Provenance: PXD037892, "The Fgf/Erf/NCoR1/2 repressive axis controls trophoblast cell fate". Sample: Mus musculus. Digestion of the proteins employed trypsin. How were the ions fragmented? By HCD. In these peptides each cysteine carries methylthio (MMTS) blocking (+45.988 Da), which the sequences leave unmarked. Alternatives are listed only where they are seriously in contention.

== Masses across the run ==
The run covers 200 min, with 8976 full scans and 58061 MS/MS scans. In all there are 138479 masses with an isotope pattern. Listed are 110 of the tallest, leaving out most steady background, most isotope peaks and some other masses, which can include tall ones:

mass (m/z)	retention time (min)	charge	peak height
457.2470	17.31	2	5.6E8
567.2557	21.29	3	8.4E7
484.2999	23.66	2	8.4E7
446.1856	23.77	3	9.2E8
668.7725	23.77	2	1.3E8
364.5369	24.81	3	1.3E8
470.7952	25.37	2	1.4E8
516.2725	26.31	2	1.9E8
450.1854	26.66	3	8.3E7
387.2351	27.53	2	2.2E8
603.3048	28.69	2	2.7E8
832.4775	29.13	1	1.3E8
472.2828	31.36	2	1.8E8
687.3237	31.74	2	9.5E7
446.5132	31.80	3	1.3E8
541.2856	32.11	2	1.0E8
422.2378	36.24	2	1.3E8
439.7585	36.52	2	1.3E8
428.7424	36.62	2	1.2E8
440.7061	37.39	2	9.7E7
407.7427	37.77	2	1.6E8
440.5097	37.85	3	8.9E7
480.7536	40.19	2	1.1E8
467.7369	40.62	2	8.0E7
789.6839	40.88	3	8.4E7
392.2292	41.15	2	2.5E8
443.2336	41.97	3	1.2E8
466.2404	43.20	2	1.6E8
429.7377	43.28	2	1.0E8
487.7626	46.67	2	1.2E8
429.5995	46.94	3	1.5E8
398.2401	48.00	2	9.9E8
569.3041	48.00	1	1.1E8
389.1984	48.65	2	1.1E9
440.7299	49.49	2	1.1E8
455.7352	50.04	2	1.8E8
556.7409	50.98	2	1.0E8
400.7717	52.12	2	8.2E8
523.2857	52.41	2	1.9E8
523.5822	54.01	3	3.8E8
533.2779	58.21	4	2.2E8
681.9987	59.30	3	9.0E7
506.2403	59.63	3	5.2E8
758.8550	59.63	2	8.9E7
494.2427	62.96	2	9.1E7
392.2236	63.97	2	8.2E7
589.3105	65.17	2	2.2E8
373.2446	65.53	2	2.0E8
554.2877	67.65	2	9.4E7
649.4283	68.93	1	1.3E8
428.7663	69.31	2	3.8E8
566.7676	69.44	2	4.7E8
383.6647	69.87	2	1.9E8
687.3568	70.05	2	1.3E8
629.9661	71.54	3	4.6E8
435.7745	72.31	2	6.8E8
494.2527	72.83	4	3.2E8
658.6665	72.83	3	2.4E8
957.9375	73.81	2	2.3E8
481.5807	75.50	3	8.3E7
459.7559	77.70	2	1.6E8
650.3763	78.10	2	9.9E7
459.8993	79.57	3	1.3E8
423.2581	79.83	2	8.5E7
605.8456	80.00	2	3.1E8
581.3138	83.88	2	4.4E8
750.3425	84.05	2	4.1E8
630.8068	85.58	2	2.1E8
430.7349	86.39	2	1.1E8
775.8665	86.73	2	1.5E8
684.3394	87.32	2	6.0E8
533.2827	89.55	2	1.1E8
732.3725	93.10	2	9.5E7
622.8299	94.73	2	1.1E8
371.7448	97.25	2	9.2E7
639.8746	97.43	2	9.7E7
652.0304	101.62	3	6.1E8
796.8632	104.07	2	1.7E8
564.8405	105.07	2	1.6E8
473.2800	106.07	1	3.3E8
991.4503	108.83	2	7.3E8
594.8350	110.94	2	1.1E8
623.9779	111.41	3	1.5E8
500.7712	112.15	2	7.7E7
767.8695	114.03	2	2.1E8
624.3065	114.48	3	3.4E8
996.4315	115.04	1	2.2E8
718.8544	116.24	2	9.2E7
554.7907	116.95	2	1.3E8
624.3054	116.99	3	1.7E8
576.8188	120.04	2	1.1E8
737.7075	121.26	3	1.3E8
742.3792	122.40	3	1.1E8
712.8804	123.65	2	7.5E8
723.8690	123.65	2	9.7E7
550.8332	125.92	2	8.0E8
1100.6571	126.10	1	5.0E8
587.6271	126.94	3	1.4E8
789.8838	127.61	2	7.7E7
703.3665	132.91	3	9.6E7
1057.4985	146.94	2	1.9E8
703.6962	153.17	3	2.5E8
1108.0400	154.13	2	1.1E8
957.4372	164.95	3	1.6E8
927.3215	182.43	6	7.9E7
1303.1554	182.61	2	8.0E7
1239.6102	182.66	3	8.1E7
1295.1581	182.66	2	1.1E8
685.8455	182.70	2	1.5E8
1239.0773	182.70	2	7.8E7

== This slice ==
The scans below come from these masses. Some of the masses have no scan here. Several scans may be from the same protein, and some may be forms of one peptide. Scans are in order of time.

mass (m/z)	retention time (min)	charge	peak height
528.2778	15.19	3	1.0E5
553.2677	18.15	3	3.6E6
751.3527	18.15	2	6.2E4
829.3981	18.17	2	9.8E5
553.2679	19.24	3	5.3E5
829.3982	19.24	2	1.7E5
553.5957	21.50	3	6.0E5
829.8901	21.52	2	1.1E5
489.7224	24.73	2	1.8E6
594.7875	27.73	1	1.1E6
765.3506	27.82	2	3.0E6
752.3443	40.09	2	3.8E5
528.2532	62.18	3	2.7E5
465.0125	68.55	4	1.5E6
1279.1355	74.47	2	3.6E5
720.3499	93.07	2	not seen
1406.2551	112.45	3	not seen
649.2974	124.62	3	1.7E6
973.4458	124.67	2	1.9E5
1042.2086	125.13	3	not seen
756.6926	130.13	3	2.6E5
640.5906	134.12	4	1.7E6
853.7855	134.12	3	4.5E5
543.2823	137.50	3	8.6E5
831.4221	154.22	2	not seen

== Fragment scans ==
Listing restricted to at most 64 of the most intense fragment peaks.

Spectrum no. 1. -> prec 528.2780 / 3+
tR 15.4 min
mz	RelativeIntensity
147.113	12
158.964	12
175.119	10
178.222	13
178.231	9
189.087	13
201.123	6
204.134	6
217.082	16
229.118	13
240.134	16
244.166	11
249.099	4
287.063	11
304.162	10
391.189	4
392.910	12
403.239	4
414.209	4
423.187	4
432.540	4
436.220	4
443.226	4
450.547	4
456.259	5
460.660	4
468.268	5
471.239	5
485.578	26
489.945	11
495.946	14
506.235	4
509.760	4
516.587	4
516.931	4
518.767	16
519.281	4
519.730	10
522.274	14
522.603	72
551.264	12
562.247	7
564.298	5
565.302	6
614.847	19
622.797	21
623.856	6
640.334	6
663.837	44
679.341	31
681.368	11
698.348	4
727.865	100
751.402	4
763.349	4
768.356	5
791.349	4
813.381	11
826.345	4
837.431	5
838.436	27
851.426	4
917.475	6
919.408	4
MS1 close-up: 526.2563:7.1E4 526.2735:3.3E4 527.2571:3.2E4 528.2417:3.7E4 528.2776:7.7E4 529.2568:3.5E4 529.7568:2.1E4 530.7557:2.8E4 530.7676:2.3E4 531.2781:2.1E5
First choice: KPLGERPKDEEER
Confidence: 80%
From: La-related protein 7 (Larp7, Q05CL8), if the peptide is right
Ions assigned:
m/z 175.119: y1
m/z 304.162: y2
m/z 562.247: y4
m/z 622.797: y10++
m/z 679.341: y11++
m/z 727.865: y12++
m/z 485.578: y12+++
m/z 640.334: b11++
m/z 522.274: precursor-H2O+++
m/z 522.603: precursor-NH3+++
m/z 456.259: int LGER

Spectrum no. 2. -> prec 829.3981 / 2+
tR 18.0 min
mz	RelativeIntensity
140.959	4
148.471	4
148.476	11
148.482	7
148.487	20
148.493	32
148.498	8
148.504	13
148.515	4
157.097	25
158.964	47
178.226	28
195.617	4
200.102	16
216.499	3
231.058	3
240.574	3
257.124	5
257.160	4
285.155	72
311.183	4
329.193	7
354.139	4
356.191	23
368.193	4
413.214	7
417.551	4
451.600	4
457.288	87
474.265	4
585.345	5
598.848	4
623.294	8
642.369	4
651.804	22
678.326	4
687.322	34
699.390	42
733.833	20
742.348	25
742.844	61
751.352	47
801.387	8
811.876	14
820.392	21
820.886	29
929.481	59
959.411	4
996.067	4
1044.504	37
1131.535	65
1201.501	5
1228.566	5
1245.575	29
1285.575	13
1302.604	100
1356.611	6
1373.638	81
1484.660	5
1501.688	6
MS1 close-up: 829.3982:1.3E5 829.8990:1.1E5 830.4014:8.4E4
First choice: GVQAGNSDTEGGQPGRK
Confidence: 99%
From: Apoptotic chromatin condensation inducer in the nucleus (Acin1, Q9JIX8)
Ions assigned:
m/z 457.288: y4
m/z 585.345: y5
m/z 642.369: y6
m/z 699.390: y7
m/z 929.481: y9
m/z 1044.504: y10
m/z 1131.535: y11
m/z 1245.575: y12
m/z 623.294: y12++
m/z 1302.604: y13
m/z 651.804: y13++
m/z 1373.638: y14
m/z 687.322: y14++
m/z 1501.688: y15
m/z 751.352: y15++
m/z 157.097: b2
m/z 285.155: b3
m/z 356.191: b4
m/z 413.214: b5
m/z 959.411: b10
m/z 1201.501: b13
m/z 1228.566: y12-NH3
m/z 1285.575: y13-NH3
m/z 1356.611: y14-NH3
m/z 678.326: y14-H2O++
m/z 1484.660: y15-NH3
m/z 742.348: y15-H2O++
m/z 742.844: y15-NH3++
m/z 257.160: a3
m/z 820.392: precursor-H2O++
m/z 820.886: precursor-NH3++
m/z 200.102: int QA
m/z 257.124: int QAG
m/z 311.183: int PGR

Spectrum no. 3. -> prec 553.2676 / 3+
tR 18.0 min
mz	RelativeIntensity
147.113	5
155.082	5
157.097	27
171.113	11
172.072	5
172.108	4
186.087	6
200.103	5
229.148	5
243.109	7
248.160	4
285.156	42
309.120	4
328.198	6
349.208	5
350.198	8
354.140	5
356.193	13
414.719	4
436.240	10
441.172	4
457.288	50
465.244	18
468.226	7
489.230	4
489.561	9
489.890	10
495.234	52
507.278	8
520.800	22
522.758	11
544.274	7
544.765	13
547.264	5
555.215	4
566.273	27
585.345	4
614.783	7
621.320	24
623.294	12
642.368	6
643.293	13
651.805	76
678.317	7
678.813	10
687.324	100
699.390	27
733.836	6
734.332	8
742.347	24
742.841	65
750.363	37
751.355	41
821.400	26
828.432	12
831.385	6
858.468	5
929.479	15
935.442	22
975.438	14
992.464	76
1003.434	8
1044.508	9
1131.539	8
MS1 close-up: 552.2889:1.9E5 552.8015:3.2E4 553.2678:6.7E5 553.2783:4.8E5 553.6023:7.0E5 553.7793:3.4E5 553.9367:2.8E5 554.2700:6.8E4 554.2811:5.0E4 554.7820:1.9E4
The same neutral mass as scan 2, in a different charge state and at about the same time. Shared peaks include that scan's y7, y9, y10, y11, y12++, y13++, y14++ and y15++.
First choice: GVQAGNSDTEGGQPGRK
Confidence: 99%
From: Apoptotic chromatin condensation inducer in the nucleus (Acin1, Q9JIX8)
Ions assigned:
m/z 147.113: y1
m/z 457.288: y4
m/z 229.148: y4++
m/z 585.345: y5
m/z 642.368: y6
m/z 699.390: y7
m/z 350.198: y7++
m/z 828.432: y8
m/z 414.719: y8++
m/z 929.479: y9
m/z 465.244: y9++
m/z 1044.508: y10
m/z 522.758: y10++
m/z 1131.539: y11
m/z 566.273: y11++
m/z 623.294: y12++
m/z 651.805: y13++
m/z 687.324: y14++
m/z 751.355: y15++
m/z 157.097: b2
m/z 285.156: b3
m/z 356.193: b4
m/z 172.108: y3-NH3++
m/z 614.783: y12-NH3++
m/z 643.293: y13-NH3++
m/z 678.317: y14-H2O++
m/z 678.813: y14-NH3++
m/z 742.347: y15-H2O++
m/z 742.841: y15-NH3++
m/z 328.198: a4
m/z 547.264: precursor-H2O+++
m/z 155.082: int PG
m/z 172.072: int GN
m/z 186.087: int GQ
m/z 200.103: int QA
m/z 243.109: int AGN

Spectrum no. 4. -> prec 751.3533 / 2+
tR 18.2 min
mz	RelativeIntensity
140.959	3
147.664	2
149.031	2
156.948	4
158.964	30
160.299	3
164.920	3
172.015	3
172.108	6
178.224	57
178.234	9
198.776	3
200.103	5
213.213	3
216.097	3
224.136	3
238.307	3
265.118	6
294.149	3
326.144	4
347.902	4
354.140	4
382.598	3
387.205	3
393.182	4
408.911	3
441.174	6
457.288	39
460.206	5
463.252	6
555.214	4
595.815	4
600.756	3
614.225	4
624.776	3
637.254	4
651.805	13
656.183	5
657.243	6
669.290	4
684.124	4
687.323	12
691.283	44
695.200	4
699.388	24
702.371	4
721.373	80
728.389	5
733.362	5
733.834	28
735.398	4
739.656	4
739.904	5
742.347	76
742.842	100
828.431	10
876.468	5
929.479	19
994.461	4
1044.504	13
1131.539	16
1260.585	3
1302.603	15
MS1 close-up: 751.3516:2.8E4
Compared with scan 3, the neutral mass is about 156.09 Da lighter. The two peak together, so the shorter may have broken off the longer in the ion source. The peaks in common include scan 3's y4, y7, y8, y9, y10, y11, y13++ and y14++. Moved by the same mass: that scan's b4 to 200.103 (b2 here).
First choice: QAGNSDTEGGQPGRK
Confidence: 99%
From: Apoptotic chromatin condensation inducer in the nucleus (Acin1, Q9JIX8)
Ions assigned:
m/z 457.288: y4
m/z 699.388: y7
m/z 828.431: y8
m/z 929.479: y9
m/z 1044.504: y10
m/z 1131.539: y11
m/z 1302.603: y13
m/z 651.805: y13++
m/z 687.323: y14++
m/z 200.103: b2
m/z 354.140: b4-NH3
m/z 441.174: b5-NH3
m/z 555.214: b6-H2O
m/z 657.243: b7-NH3
m/z 669.290: b14-H2O++
m/z 172.108: a2
m/z 742.347: precursor-H2O++
m/z 742.842: precursor-NH3++

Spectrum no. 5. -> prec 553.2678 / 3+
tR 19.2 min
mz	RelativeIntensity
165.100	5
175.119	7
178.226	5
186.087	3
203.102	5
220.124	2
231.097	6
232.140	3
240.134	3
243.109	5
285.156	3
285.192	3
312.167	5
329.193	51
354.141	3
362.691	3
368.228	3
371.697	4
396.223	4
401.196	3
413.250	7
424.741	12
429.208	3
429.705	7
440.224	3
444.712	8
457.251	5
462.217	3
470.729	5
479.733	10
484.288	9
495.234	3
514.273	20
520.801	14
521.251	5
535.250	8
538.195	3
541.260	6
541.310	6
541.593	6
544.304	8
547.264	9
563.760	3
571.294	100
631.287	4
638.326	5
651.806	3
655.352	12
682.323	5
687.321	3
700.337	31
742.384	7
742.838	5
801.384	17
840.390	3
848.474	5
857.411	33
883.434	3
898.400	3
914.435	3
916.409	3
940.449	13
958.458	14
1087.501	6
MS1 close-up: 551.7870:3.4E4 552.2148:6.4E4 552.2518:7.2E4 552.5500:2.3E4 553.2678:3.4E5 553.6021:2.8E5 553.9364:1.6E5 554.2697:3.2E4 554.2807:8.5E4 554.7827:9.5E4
First choice: KGVQAGNSDTEGGQPGR
Confidence: 99%
From: Apoptotic chromatin condensation inducer in the nucleus (Acin1, Q9JIX8)
Ions assigned:
m/z 175.119: y1
m/z 232.140: y2
m/z 329.193: y3
m/z 165.100: y3++
m/z 457.251: y4
m/z 514.273: y5
m/z 571.294: y6
m/z 700.337: y7
m/z 801.384: y8
m/z 401.196: y8++
m/z 916.409: y9
m/z 285.192: b3
m/z 413.250: b4
m/z 484.288: b5
m/z 541.310: b6
m/z 655.352: b7
m/z 742.384: b8
m/z 371.697: b8++
m/z 857.411: b9
m/z 429.208: b9++
m/z 958.458: b10
m/z 479.733: b10++
m/z 1087.501: b11
m/z 312.167: y3-NH3
m/z 440.224: y4-NH3
m/z 682.323: y7-H2O
m/z 898.400: y9-H2O
m/z 396.223: b4-NH3
m/z 638.326: b7-NH3
m/z 362.691: b8-H2O++
m/z 840.390: b9-NH3
m/z 940.449: b10-H2O
m/z 470.729: b10-H2O++
m/z 535.250: b11-H2O++
m/z 563.760: b12-H2O++
m/z 547.264: precursor-H2O+++
m/z 186.087: int GQ
m/z 203.102: int TE-CO
m/z 231.097: int TE
m/z 243.109: int AGN
m/z 285.156: int GVQ

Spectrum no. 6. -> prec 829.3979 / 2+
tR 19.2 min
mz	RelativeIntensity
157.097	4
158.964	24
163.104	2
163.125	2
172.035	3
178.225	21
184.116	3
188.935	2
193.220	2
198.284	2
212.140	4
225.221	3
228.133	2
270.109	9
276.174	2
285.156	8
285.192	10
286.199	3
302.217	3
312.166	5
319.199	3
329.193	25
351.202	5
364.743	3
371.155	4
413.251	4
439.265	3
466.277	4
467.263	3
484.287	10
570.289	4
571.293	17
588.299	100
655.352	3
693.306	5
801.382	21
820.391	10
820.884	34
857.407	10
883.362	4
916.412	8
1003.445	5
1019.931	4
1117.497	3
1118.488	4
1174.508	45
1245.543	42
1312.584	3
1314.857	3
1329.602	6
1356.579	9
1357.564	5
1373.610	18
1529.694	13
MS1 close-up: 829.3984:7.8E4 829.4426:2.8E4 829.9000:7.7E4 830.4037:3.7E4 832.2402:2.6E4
The same neutral mass as scan 5, in a different charge state and at about the same time. The peaks in common include scan 5's b4, b5, b7, b9, y3, y6, y8 and y9.
First choice: KGVQAGNSDTEGGQPGR
Confidence: 99%
From: Apoptotic chromatin condensation inducer in the nucleus (Acin1, Q9JIX8)
Ions assigned:
m/z 329.193: y3
m/z 571.293: y6
m/z 801.382: y8
m/z 916.412: y9
m/z 1003.445: y10
m/z 1117.497: y11
m/z 1174.508: y12
m/z 1245.543: y13
m/z 1373.610: y14
m/z 1529.694: y16
m/z 285.192: b3
m/z 413.251: b4
m/z 484.287: b5
m/z 655.352: b7
m/z 857.407: b9
m/z 1329.602: b14
m/z 312.166: y3-NH3
m/z 1356.579: y14-NH3
m/z 466.277: b5-H2O
m/z 467.263: b5-NH3
m/z 1312.584: b14-NH3
m/z 820.391: precursor-H2O++
m/z 820.884: precursor-NH3++
m/z 157.097: int GV
m/z 228.133: int VQ
m/z 285.156: int GVQ

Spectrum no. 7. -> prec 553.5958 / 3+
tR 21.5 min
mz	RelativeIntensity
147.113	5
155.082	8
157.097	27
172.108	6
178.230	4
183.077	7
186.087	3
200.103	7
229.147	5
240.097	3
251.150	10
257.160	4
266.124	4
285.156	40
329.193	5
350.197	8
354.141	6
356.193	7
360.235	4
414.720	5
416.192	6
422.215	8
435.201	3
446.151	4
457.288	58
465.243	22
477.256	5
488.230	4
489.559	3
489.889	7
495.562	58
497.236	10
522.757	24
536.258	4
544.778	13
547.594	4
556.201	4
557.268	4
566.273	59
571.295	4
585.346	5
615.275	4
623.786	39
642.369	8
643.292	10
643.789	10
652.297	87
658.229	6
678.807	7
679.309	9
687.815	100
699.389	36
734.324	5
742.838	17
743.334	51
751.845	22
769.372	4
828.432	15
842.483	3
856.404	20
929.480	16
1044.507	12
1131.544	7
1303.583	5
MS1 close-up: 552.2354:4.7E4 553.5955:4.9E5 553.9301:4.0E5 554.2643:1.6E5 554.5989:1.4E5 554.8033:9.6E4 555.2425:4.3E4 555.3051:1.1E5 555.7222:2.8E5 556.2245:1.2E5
Compared with scan 2, the neutral mass is about 0.98 Da heavier. Shared peaks include scan 2's b4, y4, y5, y6, y7, y9, y10 and y11. Moved by the same mass, divided by the ion's charge: that scan's y12++ to 623.786, y13 to 1303.583, y13++ to 652.297, y14++ to 687.815, y15++ to 751.845.
First choice: GVQAGN(deam)SDTEGGQPGRK
Confidence: 99%
From: Apoptotic chromatin condensation inducer in the nucleus (Acin1, Q9JIX8)
Ions assigned:
m/z 147.113: y1
m/z 360.235: y3
m/z 457.288: y4
m/z 229.147: y4++
m/z 585.346: y5
m/z 642.369: y6
m/z 699.389: y7
m/z 350.197: y7++
m/z 828.432: y8
m/z 414.720: y8++
m/z 929.480: y9
m/z 465.243: y9++
m/z 1044.507: y10
m/z 522.757: y10++
m/z 1131.544: y11
m/z 566.273: y11++
m/z 623.786: y12++
m/z 1303.583: y13
m/z 652.297: y13++
m/z 687.815: y14++
m/z 751.845: y15++
m/z 157.097: b2
m/z 285.156: b3
m/z 356.193: b4
m/z 615.275: b7
m/z 172.108: y3-NH3++
m/z 557.268: y11-H2O++
m/z 643.292: y13-H2O++
m/z 643.789: y13-NH3++
m/z 678.807: y14-H2O++
m/z 742.838: y15-H2O++
m/z 743.334: y15-NH3++
m/z 257.160: a3
m/z 547.594: precursor-H2O+++
m/z 155.082: int PG
m/z 186.087: int GQ
m/z 200.103: int QA
m/z 679.309: y14-H2O++ isotope

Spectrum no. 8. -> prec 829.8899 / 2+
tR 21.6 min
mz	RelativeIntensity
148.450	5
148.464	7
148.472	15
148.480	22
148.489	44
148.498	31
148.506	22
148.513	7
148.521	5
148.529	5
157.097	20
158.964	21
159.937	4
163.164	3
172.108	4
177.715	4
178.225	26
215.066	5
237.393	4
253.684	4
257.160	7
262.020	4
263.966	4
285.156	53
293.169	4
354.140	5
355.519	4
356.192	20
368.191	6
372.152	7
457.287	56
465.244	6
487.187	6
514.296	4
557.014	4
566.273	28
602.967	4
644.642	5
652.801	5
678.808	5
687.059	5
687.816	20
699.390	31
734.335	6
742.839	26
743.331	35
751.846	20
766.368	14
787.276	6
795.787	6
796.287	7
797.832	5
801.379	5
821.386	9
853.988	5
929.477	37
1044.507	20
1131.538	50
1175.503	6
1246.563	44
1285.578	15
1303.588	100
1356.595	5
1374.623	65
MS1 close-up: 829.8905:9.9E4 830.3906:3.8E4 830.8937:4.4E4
Same neutral mass as scan 7, at another charge and at about the same time. Shared peaks include that scan's y9, y9++, y10, y11, y11++, y13, y14++ and y15++.
First choice: GVQAGN(deam)SDTEGGQPGRK
Confidence: 99%
From: Apoptotic chromatin condensation inducer in the nucleus (Acin1, Q9JIX8)
Ions assigned:
m/z 457.287: y4
m/z 699.390: y7
m/z 929.477: y9
m/z 465.244: y9++
m/z 1044.507: y10
m/z 1131.538: y11
m/z 566.273: y11++
m/z 1246.563: y12
m/z 1303.588: y13
m/z 1374.623: y14
m/z 687.816: y14++
m/z 751.846: y15++
m/z 801.379: y16++
m/z 157.097: b2
m/z 285.156: b3
m/z 356.192: b4
m/z 1285.578: y13-H2O
m/z 678.808: y14-H2O++
m/z 742.839: y15-H2O++
m/z 743.331: y15-NH3++
m/z 257.160: a3
m/z 372.152: int QAGN(deam)

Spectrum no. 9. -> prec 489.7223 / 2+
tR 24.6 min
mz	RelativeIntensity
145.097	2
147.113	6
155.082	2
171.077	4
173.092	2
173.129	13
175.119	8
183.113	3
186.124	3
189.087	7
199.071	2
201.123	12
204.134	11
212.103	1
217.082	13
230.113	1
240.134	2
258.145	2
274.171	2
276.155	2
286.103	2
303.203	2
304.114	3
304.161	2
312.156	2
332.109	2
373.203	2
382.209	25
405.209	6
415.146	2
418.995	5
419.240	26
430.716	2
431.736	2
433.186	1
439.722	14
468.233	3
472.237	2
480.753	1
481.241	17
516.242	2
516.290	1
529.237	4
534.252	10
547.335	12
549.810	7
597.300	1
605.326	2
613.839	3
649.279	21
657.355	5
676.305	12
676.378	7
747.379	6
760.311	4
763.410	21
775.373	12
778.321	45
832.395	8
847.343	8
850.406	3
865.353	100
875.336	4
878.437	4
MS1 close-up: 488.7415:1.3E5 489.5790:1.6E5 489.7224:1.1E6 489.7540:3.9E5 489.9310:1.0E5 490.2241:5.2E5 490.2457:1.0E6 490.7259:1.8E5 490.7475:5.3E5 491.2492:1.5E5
First choice: ISEDETER
Confidence: 99%
From: Apoptotic chromatin condensation inducer in the nucleus (Acin1, Q9JIX8)
Ions assigned:
m/z 175.119: y1
m/z 304.161: y2
m/z 405.209: y3
m/z 534.252: y4
m/z 649.279: y5
m/z 778.321: y6
m/z 865.353: y7
m/z 201.123: b2
m/z 516.242: y4-H2O
m/z 760.311: y6-H2O
m/z 847.343: y7-H2O
m/z 183.113: b2-H2O
m/z 312.156: b3-H2O
m/z 173.129: a2
m/z 332.109: int SED
Probably co-isolated: TDSEKPFR (2+), giving b2 217.082, b3 304.114, y3 419.240, y4 547.335, y5 676.378, y6 763.410, y7 878.437

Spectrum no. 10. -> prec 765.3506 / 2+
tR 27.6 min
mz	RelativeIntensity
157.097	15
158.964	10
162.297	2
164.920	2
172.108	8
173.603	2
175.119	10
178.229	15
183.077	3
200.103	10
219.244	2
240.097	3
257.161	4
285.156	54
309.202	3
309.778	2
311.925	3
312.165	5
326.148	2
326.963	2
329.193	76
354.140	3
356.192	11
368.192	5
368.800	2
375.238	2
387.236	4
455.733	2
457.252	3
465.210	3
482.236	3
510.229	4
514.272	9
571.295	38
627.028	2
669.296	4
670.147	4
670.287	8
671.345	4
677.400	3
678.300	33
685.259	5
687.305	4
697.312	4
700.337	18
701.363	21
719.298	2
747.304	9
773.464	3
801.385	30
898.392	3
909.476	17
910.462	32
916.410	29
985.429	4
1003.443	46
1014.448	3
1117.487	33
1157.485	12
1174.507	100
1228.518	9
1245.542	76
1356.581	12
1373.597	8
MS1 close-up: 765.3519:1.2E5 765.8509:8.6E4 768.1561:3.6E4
Against scan 3, the neutral mass is about 128.09 Da lighter. The peaks in common include scan 3's b2, b3 and b4. Shifted by that mass: scan 3's y4 to 329.193 (y3 here), y5 to 457.252 (y4 here), y6 to 514.272 (y5 here), y7 to 571.295 (y6 here), y8 to 700.337 (y7 here).
First choice: GVQAGNSDTEGGQPGR
Confidence: 99%
From: Apoptotic chromatin condensation inducer in the nucleus (Acin1, Q9JIX8)
Ions assigned:
m/z 175.119: y1
m/z 329.193: y3
m/z 457.252: y4
m/z 514.272: y5
m/z 571.295: y6
m/z 700.337: y7
m/z 801.385: y8
m/z 916.410: y9
m/z 1003.443: y10
m/z 1117.487: y11
m/z 1174.507: y12
m/z 1245.542: y13
m/z 1373.597: y14
m/z 687.305: y14++
m/z 157.097: b2
m/z 285.156: b3
m/z 356.192: b4
m/z 312.165: y3-NH3
m/z 898.392: y9-H2O
m/z 985.429: y10-H2O
m/z 1157.485: y12-NH3
m/z 1228.518: y13-NH3
m/z 1356.581: y14-NH3
m/z 678.300: y14-H2O++
m/z 510.229: b6-NH3
m/z 257.161: a3
m/z 172.108: int QA-CO
m/z 200.103: int QA

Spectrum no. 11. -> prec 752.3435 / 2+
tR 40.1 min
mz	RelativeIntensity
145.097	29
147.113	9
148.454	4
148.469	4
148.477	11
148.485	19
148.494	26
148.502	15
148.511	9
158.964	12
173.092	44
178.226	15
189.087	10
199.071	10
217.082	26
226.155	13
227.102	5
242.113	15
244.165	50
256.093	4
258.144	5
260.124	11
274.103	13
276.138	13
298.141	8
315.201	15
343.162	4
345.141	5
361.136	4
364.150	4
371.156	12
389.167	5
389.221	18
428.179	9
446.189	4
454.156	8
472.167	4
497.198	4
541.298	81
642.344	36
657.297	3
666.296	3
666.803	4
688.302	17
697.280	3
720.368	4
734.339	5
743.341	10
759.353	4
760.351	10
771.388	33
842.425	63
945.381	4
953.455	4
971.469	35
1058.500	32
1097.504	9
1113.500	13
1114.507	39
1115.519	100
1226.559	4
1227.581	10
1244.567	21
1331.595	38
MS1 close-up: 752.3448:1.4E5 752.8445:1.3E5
First choice: TASEGSEAETPEAPK
Confidence: 99%
From: La-related protein 7 (Larp7, Q05CL8)
Ions assigned:
m/z 147.113: y1
m/z 244.165: y2
m/z 315.201: y3
m/z 541.298: y5
m/z 642.344: y6
m/z 771.388: y7
m/z 842.425: y8
m/z 971.469: y9
m/z 1058.500: y10
m/z 1115.519: y11
m/z 1244.567: y12
m/z 1331.595: y13
m/z 666.296: y13++
m/z 173.092: b2
m/z 260.124: b3
m/z 389.167: b4
m/z 446.189: b5
m/z 226.155: y2-H2O
m/z 953.455: y9-H2O
m/z 1097.504: y11-H2O
m/z 1226.559: y12-H2O
m/z 657.297: y13-H2O++
m/z 242.113: b3-H2O
m/z 371.156: b4-H2O
m/z 428.179: b5-H2O
m/z 945.381: b10-H2O
m/z 145.097: a2
m/z 743.341: precursor-H2O++
m/z 189.087: int SE-CO
m/z 199.071: int SE-H2O
m/z 217.082: int SE
m/z 227.102: int PE
m/z 256.093: int SEG-H2O
m/z 274.103: int SEG
m/z 298.141: int PEA
m/z 345.141: int ASEG
m/z 361.136: int SEGS
m/z 666.803: y13++ isotope

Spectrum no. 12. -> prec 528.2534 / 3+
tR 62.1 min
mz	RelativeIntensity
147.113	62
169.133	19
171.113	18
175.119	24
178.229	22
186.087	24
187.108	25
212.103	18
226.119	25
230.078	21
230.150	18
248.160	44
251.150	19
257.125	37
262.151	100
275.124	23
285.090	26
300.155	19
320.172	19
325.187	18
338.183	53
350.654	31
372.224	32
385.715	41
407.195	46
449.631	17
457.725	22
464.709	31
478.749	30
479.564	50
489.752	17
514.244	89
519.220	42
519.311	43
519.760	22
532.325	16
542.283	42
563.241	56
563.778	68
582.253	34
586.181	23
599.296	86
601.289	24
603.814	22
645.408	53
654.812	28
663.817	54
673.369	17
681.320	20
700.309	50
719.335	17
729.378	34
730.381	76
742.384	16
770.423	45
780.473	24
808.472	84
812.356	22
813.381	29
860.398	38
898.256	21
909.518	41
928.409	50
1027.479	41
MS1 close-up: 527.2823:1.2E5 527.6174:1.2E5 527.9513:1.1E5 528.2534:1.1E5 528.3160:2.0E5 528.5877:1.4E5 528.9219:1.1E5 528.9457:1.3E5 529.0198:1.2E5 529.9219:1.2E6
First choice: AGQEAVVDLHADDSR
Confidence: 99%
From: Apoptotic chromatin condensation inducer in the nucleus (Acin1, Q9JIX8)
Ions assigned:
m/z 175.119: y1
m/z 262.151: y2
m/z 563.241: y5
m/z 350.654: y6++
m/z 813.381: y7
m/z 407.195: y7++
m/z 928.409: y8
m/z 464.709: y8++
m/z 1027.479: y9
m/z 514.244: y9++
m/z 563.778: y10++
m/z 599.296: y11++
m/z 663.817: y12++
m/z 257.125: b3
m/z 654.812: y12-H2O++
m/z 719.335: y13-NH3++
m/z 300.155: int EAV

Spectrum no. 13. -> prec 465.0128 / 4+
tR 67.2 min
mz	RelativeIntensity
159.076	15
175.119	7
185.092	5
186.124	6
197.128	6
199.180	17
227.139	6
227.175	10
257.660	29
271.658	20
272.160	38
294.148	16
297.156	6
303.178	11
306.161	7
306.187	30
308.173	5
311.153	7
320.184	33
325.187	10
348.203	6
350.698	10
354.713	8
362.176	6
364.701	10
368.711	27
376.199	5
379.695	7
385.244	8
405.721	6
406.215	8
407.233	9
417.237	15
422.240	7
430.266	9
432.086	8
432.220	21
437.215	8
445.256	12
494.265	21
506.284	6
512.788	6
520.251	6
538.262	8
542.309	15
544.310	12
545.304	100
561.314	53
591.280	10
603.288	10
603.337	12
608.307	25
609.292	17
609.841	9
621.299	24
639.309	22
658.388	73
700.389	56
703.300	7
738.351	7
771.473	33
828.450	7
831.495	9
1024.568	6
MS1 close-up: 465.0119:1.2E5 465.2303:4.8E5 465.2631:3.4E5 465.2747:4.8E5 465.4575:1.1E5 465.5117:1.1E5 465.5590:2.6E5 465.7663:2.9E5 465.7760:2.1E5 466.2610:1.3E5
First choice: PLHPPPPPPVQPPPHPR
Confidence: 99%
From: Apoptotic chromatin condensation inducer in the nucleus (Acin1, Q9JIX8)
Ions assigned:
m/z 175.119: y1
m/z 506.284: y4
m/z 603.337: y5
m/z 700.389: y6
m/z 350.698: y6++
m/z 828.450: y7
m/z 1024.568: y9
m/z 512.788: y9++
m/z 561.314: y10++
m/z 609.841: y11++
m/z 348.203: b3
m/z 445.256: b4
m/z 542.309: b5
m/z 271.658: b5++
m/z 320.184: b6++
m/z 368.711: b7++
m/z 417.237: b8++
m/z 406.215: y7-NH3++
m/z 325.187: int PVQ
m/z 422.240: int PPVQ

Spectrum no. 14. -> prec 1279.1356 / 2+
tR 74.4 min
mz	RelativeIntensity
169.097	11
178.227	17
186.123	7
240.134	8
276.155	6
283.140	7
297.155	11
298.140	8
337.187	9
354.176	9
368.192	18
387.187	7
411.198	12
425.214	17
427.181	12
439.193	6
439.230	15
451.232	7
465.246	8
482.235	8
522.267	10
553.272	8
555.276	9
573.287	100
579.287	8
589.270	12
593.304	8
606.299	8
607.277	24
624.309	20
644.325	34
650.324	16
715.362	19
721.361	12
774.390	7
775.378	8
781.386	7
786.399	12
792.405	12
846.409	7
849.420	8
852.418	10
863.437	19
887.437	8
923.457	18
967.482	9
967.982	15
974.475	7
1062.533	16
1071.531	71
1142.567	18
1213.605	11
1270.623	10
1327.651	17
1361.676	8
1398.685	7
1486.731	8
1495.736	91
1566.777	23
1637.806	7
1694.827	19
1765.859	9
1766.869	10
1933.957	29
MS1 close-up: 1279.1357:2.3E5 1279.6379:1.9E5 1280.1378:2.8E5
First choice: unknown

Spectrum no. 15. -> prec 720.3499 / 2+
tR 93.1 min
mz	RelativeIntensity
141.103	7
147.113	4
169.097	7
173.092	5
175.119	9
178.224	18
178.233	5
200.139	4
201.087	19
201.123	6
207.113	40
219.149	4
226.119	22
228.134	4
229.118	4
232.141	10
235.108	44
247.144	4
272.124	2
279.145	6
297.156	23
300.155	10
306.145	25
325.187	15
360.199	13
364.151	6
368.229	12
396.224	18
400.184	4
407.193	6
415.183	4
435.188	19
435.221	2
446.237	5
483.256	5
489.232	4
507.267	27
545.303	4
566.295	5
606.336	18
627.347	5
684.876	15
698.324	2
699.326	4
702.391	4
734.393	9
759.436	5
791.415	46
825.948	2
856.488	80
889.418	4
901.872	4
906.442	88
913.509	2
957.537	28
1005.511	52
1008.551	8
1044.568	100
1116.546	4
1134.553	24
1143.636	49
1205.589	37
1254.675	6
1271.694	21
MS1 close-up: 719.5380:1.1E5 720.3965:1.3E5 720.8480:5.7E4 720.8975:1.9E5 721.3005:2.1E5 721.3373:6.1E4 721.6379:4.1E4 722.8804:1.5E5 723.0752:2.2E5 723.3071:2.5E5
First choice: AYAEVDGQVFQGR
Confidence: 99%
From: Probable RNA-binding protein 19 (Rbm19, Q8R3C6)
Ions assigned:
m/z 175.119: y1
m/z 232.141: y2
m/z 360.199: y3
m/z 507.267: y4
m/z 606.336: y5
m/z 734.393: y6
m/z 791.415: y7
m/z 906.442: y8
m/z 1005.511: y9
m/z 1134.553: y10
m/z 1205.589: y11
m/z 235.108: b2
m/z 306.145: b3
m/z 435.188: b4
m/z 889.418: y8-NH3
m/z 1116.546: y10-H2O
m/z 207.113: a2
m/z 407.193: a4
m/z 173.092: int AE-CO
m/z 200.139: int QV-CO
m/z 201.087: int AE
m/z 201.123: int EV-CO
m/z 219.149: int VF-CO
m/z 228.134: int QV
m/z 229.118: int EV
m/z 247.144: int VF
m/z 272.124: int VDG
m/z 300.155: int AEV
m/z 364.151: int YAE
m/z 400.184: int VDGQ
m/z 415.183: int AEVD
Probably co-isolated: APQVSTPTLVEAAR (2+), giving b2 169.097, b3 297.156, b4 396.224, y4 446.237, b5 483.256, y5 545.303, y7 759.436, y8 856.488, y9 957.537, y10 1044.568, y11 1143.636, y12 1271.694

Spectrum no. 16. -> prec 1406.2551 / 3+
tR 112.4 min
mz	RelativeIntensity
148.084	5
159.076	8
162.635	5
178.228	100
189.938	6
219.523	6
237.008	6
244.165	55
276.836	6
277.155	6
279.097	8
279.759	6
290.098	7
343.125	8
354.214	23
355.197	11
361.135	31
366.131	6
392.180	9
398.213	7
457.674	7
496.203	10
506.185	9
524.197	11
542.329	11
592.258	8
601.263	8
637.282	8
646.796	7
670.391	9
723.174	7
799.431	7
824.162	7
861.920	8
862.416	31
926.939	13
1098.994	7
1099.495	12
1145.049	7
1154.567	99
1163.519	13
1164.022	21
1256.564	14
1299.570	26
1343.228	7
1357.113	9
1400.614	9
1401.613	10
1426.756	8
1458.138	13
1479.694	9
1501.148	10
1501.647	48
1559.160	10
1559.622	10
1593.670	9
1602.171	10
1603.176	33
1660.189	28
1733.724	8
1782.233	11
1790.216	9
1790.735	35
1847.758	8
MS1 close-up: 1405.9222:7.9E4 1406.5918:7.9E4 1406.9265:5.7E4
First choice: ASSDYLNFDSDSN(deam)SDSGQESEEEPAREDPEEEQGLQPK
Confidence: 60%
Other possibilities: ASSDYLNFDSDSNSDSGQESEEEPAREDPEEEQGLQPK selected as M+1 (25%)
From: Probable RNA-binding protein 19 (Rbm19, Q8R3C6)
Ions assigned, taking the likeliest candidate:
m/z 244.165: y2
m/z 542.329: y5
m/z 670.391: y6
m/z 799.431: y7
m/z 1154.567: y10
m/z 861.920: y15++
m/z 1098.994: y19++
m/z 1163.519: y20++
m/z 1299.570: y23++
m/z 1357.113: y24++
m/z 1400.614: y25++
m/z 1458.138: y26++
m/z 1501.647: y27++
m/z 1559.160: y28++
m/z 1660.189: y30++
m/z 1733.724: y31++
m/z 1790.735: y32++
m/z 159.076: b2
m/z 361.135: b4
m/z 524.197: b5
m/z 637.282: b6
m/z 354.214: y3-H2O
m/z 355.197: y3-NH3
m/z 1593.670: y29-H2O++
m/z 1782.233: y32-NH3++
m/z 343.125: b4-H2O
m/z 506.185: b5-H2O
m/z 496.203: a5
m/z 277.155: int YL
m/z 279.097: int DY
m/z 290.098: int SSD
m/z 366.131: int SDY
m/z 392.180: int DYL
m/z 1099.495: y19++ isotope
m/z 1164.022: y20++ isotope

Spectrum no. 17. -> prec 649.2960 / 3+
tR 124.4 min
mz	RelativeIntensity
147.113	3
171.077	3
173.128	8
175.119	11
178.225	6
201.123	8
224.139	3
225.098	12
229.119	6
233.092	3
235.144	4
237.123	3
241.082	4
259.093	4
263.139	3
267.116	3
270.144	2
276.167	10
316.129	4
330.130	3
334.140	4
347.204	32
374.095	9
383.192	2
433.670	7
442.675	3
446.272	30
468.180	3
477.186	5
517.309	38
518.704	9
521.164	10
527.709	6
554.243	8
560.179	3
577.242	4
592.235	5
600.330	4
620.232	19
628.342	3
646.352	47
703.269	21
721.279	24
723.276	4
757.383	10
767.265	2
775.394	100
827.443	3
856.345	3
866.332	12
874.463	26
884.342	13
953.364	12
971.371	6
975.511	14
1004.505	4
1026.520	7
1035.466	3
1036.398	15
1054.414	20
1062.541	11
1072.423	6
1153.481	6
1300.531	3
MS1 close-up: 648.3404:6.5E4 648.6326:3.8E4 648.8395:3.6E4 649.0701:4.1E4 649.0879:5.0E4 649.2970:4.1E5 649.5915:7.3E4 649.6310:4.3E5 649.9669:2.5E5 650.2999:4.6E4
First choice: SHCFVTYSTVEEAVATR
Confidence: 99%
From: Apoptotic chromatin condensation inducer in the nucleus (Acin1, Q9JIX8)
Ions assigned:
m/z 175.119: y1
m/z 276.167: y2
m/z 347.204: y3
m/z 446.272: y4
m/z 517.309: y5
m/z 646.352: y6
m/z 775.394: y7
m/z 874.463: y8
m/z 975.511: y9
m/z 1062.541: y10
m/z 225.098: b2
m/z 374.095: b3
m/z 521.164: b4
m/z 620.232: b5
m/z 721.279: b6
m/z 884.342: b7
m/z 442.675: b7++
m/z 971.371: b8
m/z 1072.423: b9
m/z 1300.531: b11
m/z 628.342: y6-H2O
m/z 757.383: y7-H2O
m/z 703.269: b6-H2O
m/z 866.332: b7-H2O
m/z 433.670: b7-H2O++
m/z 953.364: b8-H2O
m/z 477.186: b8-H2O++
m/z 1054.414: b9-H2O
m/z 527.709: b9-H2O++
m/z 1153.481: b10-H2O
m/z 577.242: b10-H2O++
m/z 592.235: a5
m/z 856.345: a7
m/z 173.128: int VT-CO
m/z 201.123: int VT
m/z 229.119: int VE
m/z 241.082: int EE-H2O
m/z 259.093: int EE
m/z 330.130: int EEA

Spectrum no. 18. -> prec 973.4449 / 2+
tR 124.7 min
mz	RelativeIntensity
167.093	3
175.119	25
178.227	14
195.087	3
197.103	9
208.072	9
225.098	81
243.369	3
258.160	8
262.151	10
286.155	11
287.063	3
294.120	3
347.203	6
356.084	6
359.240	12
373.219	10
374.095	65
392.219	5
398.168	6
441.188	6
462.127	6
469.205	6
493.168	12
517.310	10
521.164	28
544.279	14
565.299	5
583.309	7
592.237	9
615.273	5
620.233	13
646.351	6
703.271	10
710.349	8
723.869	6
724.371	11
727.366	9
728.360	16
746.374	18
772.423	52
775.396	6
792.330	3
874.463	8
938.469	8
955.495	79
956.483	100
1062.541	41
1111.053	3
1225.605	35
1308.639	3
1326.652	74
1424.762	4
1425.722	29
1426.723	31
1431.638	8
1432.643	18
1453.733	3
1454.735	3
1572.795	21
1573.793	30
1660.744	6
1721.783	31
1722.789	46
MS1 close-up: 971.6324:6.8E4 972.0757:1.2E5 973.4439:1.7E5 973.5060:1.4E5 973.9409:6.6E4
Same neutral mass as scan 17, at another charge and at about the same time. Shared peaks include scan 17's b5, y1, y3, y5, y6, y7, y8 and y10.
First choice: SHCFVTYSTVEEAVATR
Confidence: 99%
From: Apoptotic chromatin condensation inducer in the nucleus (Acin1, Q9JIX8)
Ions assigned:
m/z 175.119: y1
m/z 347.203: y3
m/z 517.310: y5
m/z 646.351: y6
m/z 775.396: y7
m/z 874.463: y8
m/z 1062.541: y10
m/z 1225.605: y11
m/z 1326.652: y12
m/z 1425.722: y13
m/z 1572.795: y14
m/z 1721.783: y15
m/z 225.098: b2
m/z 374.095: b3
m/z 521.164: b4
m/z 620.233: b5
m/z 1308.639: y12-H2O
m/z 356.084: b3-H2O
m/z 703.271: b6-H2O
m/z 197.103: a2
m/z 493.168: a4
m/z 592.237: a5
m/z 287.063: int HC
m/z 1426.723: y13 isotope
m/z 1573.793: y14 isotope
m/z 1722.789: y15 isotope

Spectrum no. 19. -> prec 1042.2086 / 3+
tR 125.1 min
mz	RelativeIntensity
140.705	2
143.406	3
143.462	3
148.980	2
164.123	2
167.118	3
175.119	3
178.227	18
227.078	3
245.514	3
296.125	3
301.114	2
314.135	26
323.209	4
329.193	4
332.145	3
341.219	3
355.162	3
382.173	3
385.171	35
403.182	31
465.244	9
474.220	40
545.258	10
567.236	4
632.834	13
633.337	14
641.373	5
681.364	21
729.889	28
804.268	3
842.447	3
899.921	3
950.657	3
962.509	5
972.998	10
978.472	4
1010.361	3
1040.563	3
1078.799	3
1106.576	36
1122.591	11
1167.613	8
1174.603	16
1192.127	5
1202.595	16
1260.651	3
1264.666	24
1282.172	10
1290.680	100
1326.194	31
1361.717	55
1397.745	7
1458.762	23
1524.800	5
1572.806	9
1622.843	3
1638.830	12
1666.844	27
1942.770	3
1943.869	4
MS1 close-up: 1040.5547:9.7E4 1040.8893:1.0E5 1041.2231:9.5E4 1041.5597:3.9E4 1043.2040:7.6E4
First choice: unassigned

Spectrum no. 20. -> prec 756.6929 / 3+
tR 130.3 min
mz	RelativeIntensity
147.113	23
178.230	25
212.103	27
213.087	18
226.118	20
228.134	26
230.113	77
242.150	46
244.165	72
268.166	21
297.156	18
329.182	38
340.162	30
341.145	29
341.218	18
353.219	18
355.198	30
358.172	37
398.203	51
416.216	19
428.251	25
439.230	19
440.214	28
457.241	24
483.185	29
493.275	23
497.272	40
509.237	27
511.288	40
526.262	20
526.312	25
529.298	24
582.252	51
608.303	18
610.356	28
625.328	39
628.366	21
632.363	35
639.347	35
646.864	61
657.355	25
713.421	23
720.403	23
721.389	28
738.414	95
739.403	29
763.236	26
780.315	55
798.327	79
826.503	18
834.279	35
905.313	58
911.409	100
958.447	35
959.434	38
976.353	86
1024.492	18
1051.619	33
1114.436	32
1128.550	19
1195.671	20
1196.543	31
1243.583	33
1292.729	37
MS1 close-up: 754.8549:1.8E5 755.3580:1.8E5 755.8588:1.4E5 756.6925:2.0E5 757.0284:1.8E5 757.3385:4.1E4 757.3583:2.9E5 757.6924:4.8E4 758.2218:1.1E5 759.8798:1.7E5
First choice: DPSCGQEAAAPSGPQLQVLEPK
Confidence: 99%
From: Apoptotic chromatin condensation inducer in the nucleus (Acin1, Q9JIX8)
Ions assigned:
m/z 147.113: y1
m/z 244.165: y2
m/z 713.421: y6
m/z 826.503: y7
m/z 1051.619: y9
m/z 526.312: y9++
m/z 1195.671: y11
m/z 1292.729: y12
m/z 646.864: y12++
m/z 213.087: b2
m/z 763.236: b7
m/z 834.279: b8
m/z 905.313: b9
m/z 976.353: b10
m/z 355.198: y3-H2O
m/z 341.218: int LQV

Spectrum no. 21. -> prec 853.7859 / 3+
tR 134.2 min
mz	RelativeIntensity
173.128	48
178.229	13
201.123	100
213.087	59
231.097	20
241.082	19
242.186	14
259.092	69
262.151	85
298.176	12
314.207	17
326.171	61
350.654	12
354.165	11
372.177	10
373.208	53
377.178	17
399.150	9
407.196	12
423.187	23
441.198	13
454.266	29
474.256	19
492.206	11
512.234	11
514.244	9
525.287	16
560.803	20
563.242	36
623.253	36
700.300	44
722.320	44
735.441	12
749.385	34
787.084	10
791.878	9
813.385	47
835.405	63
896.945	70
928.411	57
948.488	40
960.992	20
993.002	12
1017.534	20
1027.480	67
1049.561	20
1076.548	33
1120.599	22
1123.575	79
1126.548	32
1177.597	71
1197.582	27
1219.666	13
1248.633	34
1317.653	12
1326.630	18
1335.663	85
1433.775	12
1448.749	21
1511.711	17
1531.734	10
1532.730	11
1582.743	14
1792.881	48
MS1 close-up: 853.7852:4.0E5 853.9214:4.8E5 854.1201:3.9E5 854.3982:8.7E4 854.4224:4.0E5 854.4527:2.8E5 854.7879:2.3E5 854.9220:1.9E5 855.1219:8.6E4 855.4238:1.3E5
Compared with scan 12, this peptide measures about 976.60 Da heavier. Recurring here: scan 12's y2, y5, y6++, y7, y7++, y8, y9 and y9++.
First choice: SLIPDIKPLAGQEAVVDLHADDSR
Confidence: 99%
From: Apoptotic chromatin condensation inducer in the nucleus (Acin1, Q9JIX8)
Ions assigned:
m/z 262.151: y2
m/z 377.178: y3
m/z 492.206: y4
m/z 563.242: y5
m/z 700.300: y6
m/z 350.654: y6++
m/z 813.385: y7
m/z 407.196: y7++
m/z 928.411: y8
m/z 1027.480: y9
m/z 514.244: y9++
m/z 1126.548: y10
m/z 1197.582: y11
m/z 1326.630: y12
m/z 1511.711: y14
m/z 1582.743: y15
m/z 791.878: y15++
m/z 1792.881: y17
m/z 896.945: y17++
m/z 960.992: y18++
m/z 1017.534: y19++
m/z 1123.575: y21++
m/z 749.385: y21+++
m/z 787.084: y22+++
m/z 201.123: b2
m/z 314.207: b3
m/z 173.128: a2
m/z 213.087: int PD
m/z 242.186: int IK
m/z 326.171: int IPD
m/z 454.266: int PDIK

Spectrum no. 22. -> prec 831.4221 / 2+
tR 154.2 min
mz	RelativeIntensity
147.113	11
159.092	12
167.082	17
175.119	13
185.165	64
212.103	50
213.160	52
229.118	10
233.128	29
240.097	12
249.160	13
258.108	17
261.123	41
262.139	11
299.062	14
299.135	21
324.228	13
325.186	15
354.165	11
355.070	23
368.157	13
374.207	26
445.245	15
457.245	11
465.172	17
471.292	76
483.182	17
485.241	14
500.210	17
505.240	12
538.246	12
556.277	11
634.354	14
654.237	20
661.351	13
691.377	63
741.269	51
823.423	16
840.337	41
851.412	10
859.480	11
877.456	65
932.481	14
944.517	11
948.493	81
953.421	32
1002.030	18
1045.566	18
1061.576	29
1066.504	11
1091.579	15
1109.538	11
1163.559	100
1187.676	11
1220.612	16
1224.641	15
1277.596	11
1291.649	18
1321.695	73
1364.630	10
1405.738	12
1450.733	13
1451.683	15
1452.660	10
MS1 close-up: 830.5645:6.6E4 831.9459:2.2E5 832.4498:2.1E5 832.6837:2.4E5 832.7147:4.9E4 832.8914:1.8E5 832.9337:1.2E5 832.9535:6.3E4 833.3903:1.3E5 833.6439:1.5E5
First choice: QEIAEAQQLITICR
Confidence: 90%
From: Coatomer subunit alpha (Copa, Q8CIE6)
Ions assigned:
m/z 175.119: y1
m/z 538.246: y4
m/z 1091.579: y9
m/z 1220.612: y10
m/z 1291.649: y11
m/z 258.108: b2
m/z 240.097: b2-H2O
m/z 354.165: b3-NH3
m/z 1321.695: b12-NH3

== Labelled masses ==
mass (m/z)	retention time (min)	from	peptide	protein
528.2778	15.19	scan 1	KPLGERPKDEEER (uncertain)	Larp7, if the peptide is right
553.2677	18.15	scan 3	GVQAGNSDTEGGQPGRK	Acin1
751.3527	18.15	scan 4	QAGNSDTEGGQPGRK	Acin1
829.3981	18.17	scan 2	GVQAGNSDTEGGQPGRK	Acin1
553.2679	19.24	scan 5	KGVQAGNSDTEGGQPGR	Acin1
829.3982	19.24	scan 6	KGVQAGNSDTEGGQPGR	Acin1
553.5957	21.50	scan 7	GVQAGN(deam)SDTEGGQPGRK	Acin1
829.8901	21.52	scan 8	GVQAGN(deam)SDTEGGQPGRK	Acin1
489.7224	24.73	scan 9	ISEDETER	Acin1
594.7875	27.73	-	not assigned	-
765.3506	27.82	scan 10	GVQAGNSDTEGGQPGR	Acin1
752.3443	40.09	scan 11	TASEGSEAETPEAPK	Larp7
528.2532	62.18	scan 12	AGQEAVVDLHADDSR	Acin1
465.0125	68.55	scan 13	PLHPPPPPPVQPPPHPR	Acin1
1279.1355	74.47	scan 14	not assigned	-
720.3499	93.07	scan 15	AYAEVDGQVFQGR	Rbm19
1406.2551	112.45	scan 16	ASSDYLNFDSDSN(deam)SDSGQESEEEPAREDPEEEQGLQPK (uncertain)	Rbm19
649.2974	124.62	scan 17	SHCFVTYSTVEEAVATR	Acin1
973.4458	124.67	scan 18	SHCFVTYSTVEEAVATR	Acin1
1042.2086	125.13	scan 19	not assigned	-
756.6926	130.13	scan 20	DPSCGQEAAAPSGPQLQVLEPK	Acin1
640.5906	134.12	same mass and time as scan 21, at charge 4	SLIPDIKPLAGQEAVVDLHADDSR	Acin1
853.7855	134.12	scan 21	SLIPDIKPLAGQEAVVDLHADDSR	Acin1
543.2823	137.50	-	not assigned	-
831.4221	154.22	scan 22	QEIAEAQQLITICR	Copa

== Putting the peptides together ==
- Scans 2, 3, 4, 5, 6, 7, 8, 9, 10, 12, 13, 17, 18, 20 and 21: 10 peptides of Apoptotic chromatin condensation inducer in the nucleus (Acin1, Q9JIX8). These scans cover residues 673-694, 831-848, 873-904, 1049-1065 and 1115-1131 of its 1338 residues.
- Scans 15 and 16: 2 peptides of Probable RNA-binding protein 19 (Rbm19, Q8R3C6). These scans cover residues 164-201 and 457-469 of its 952 residues.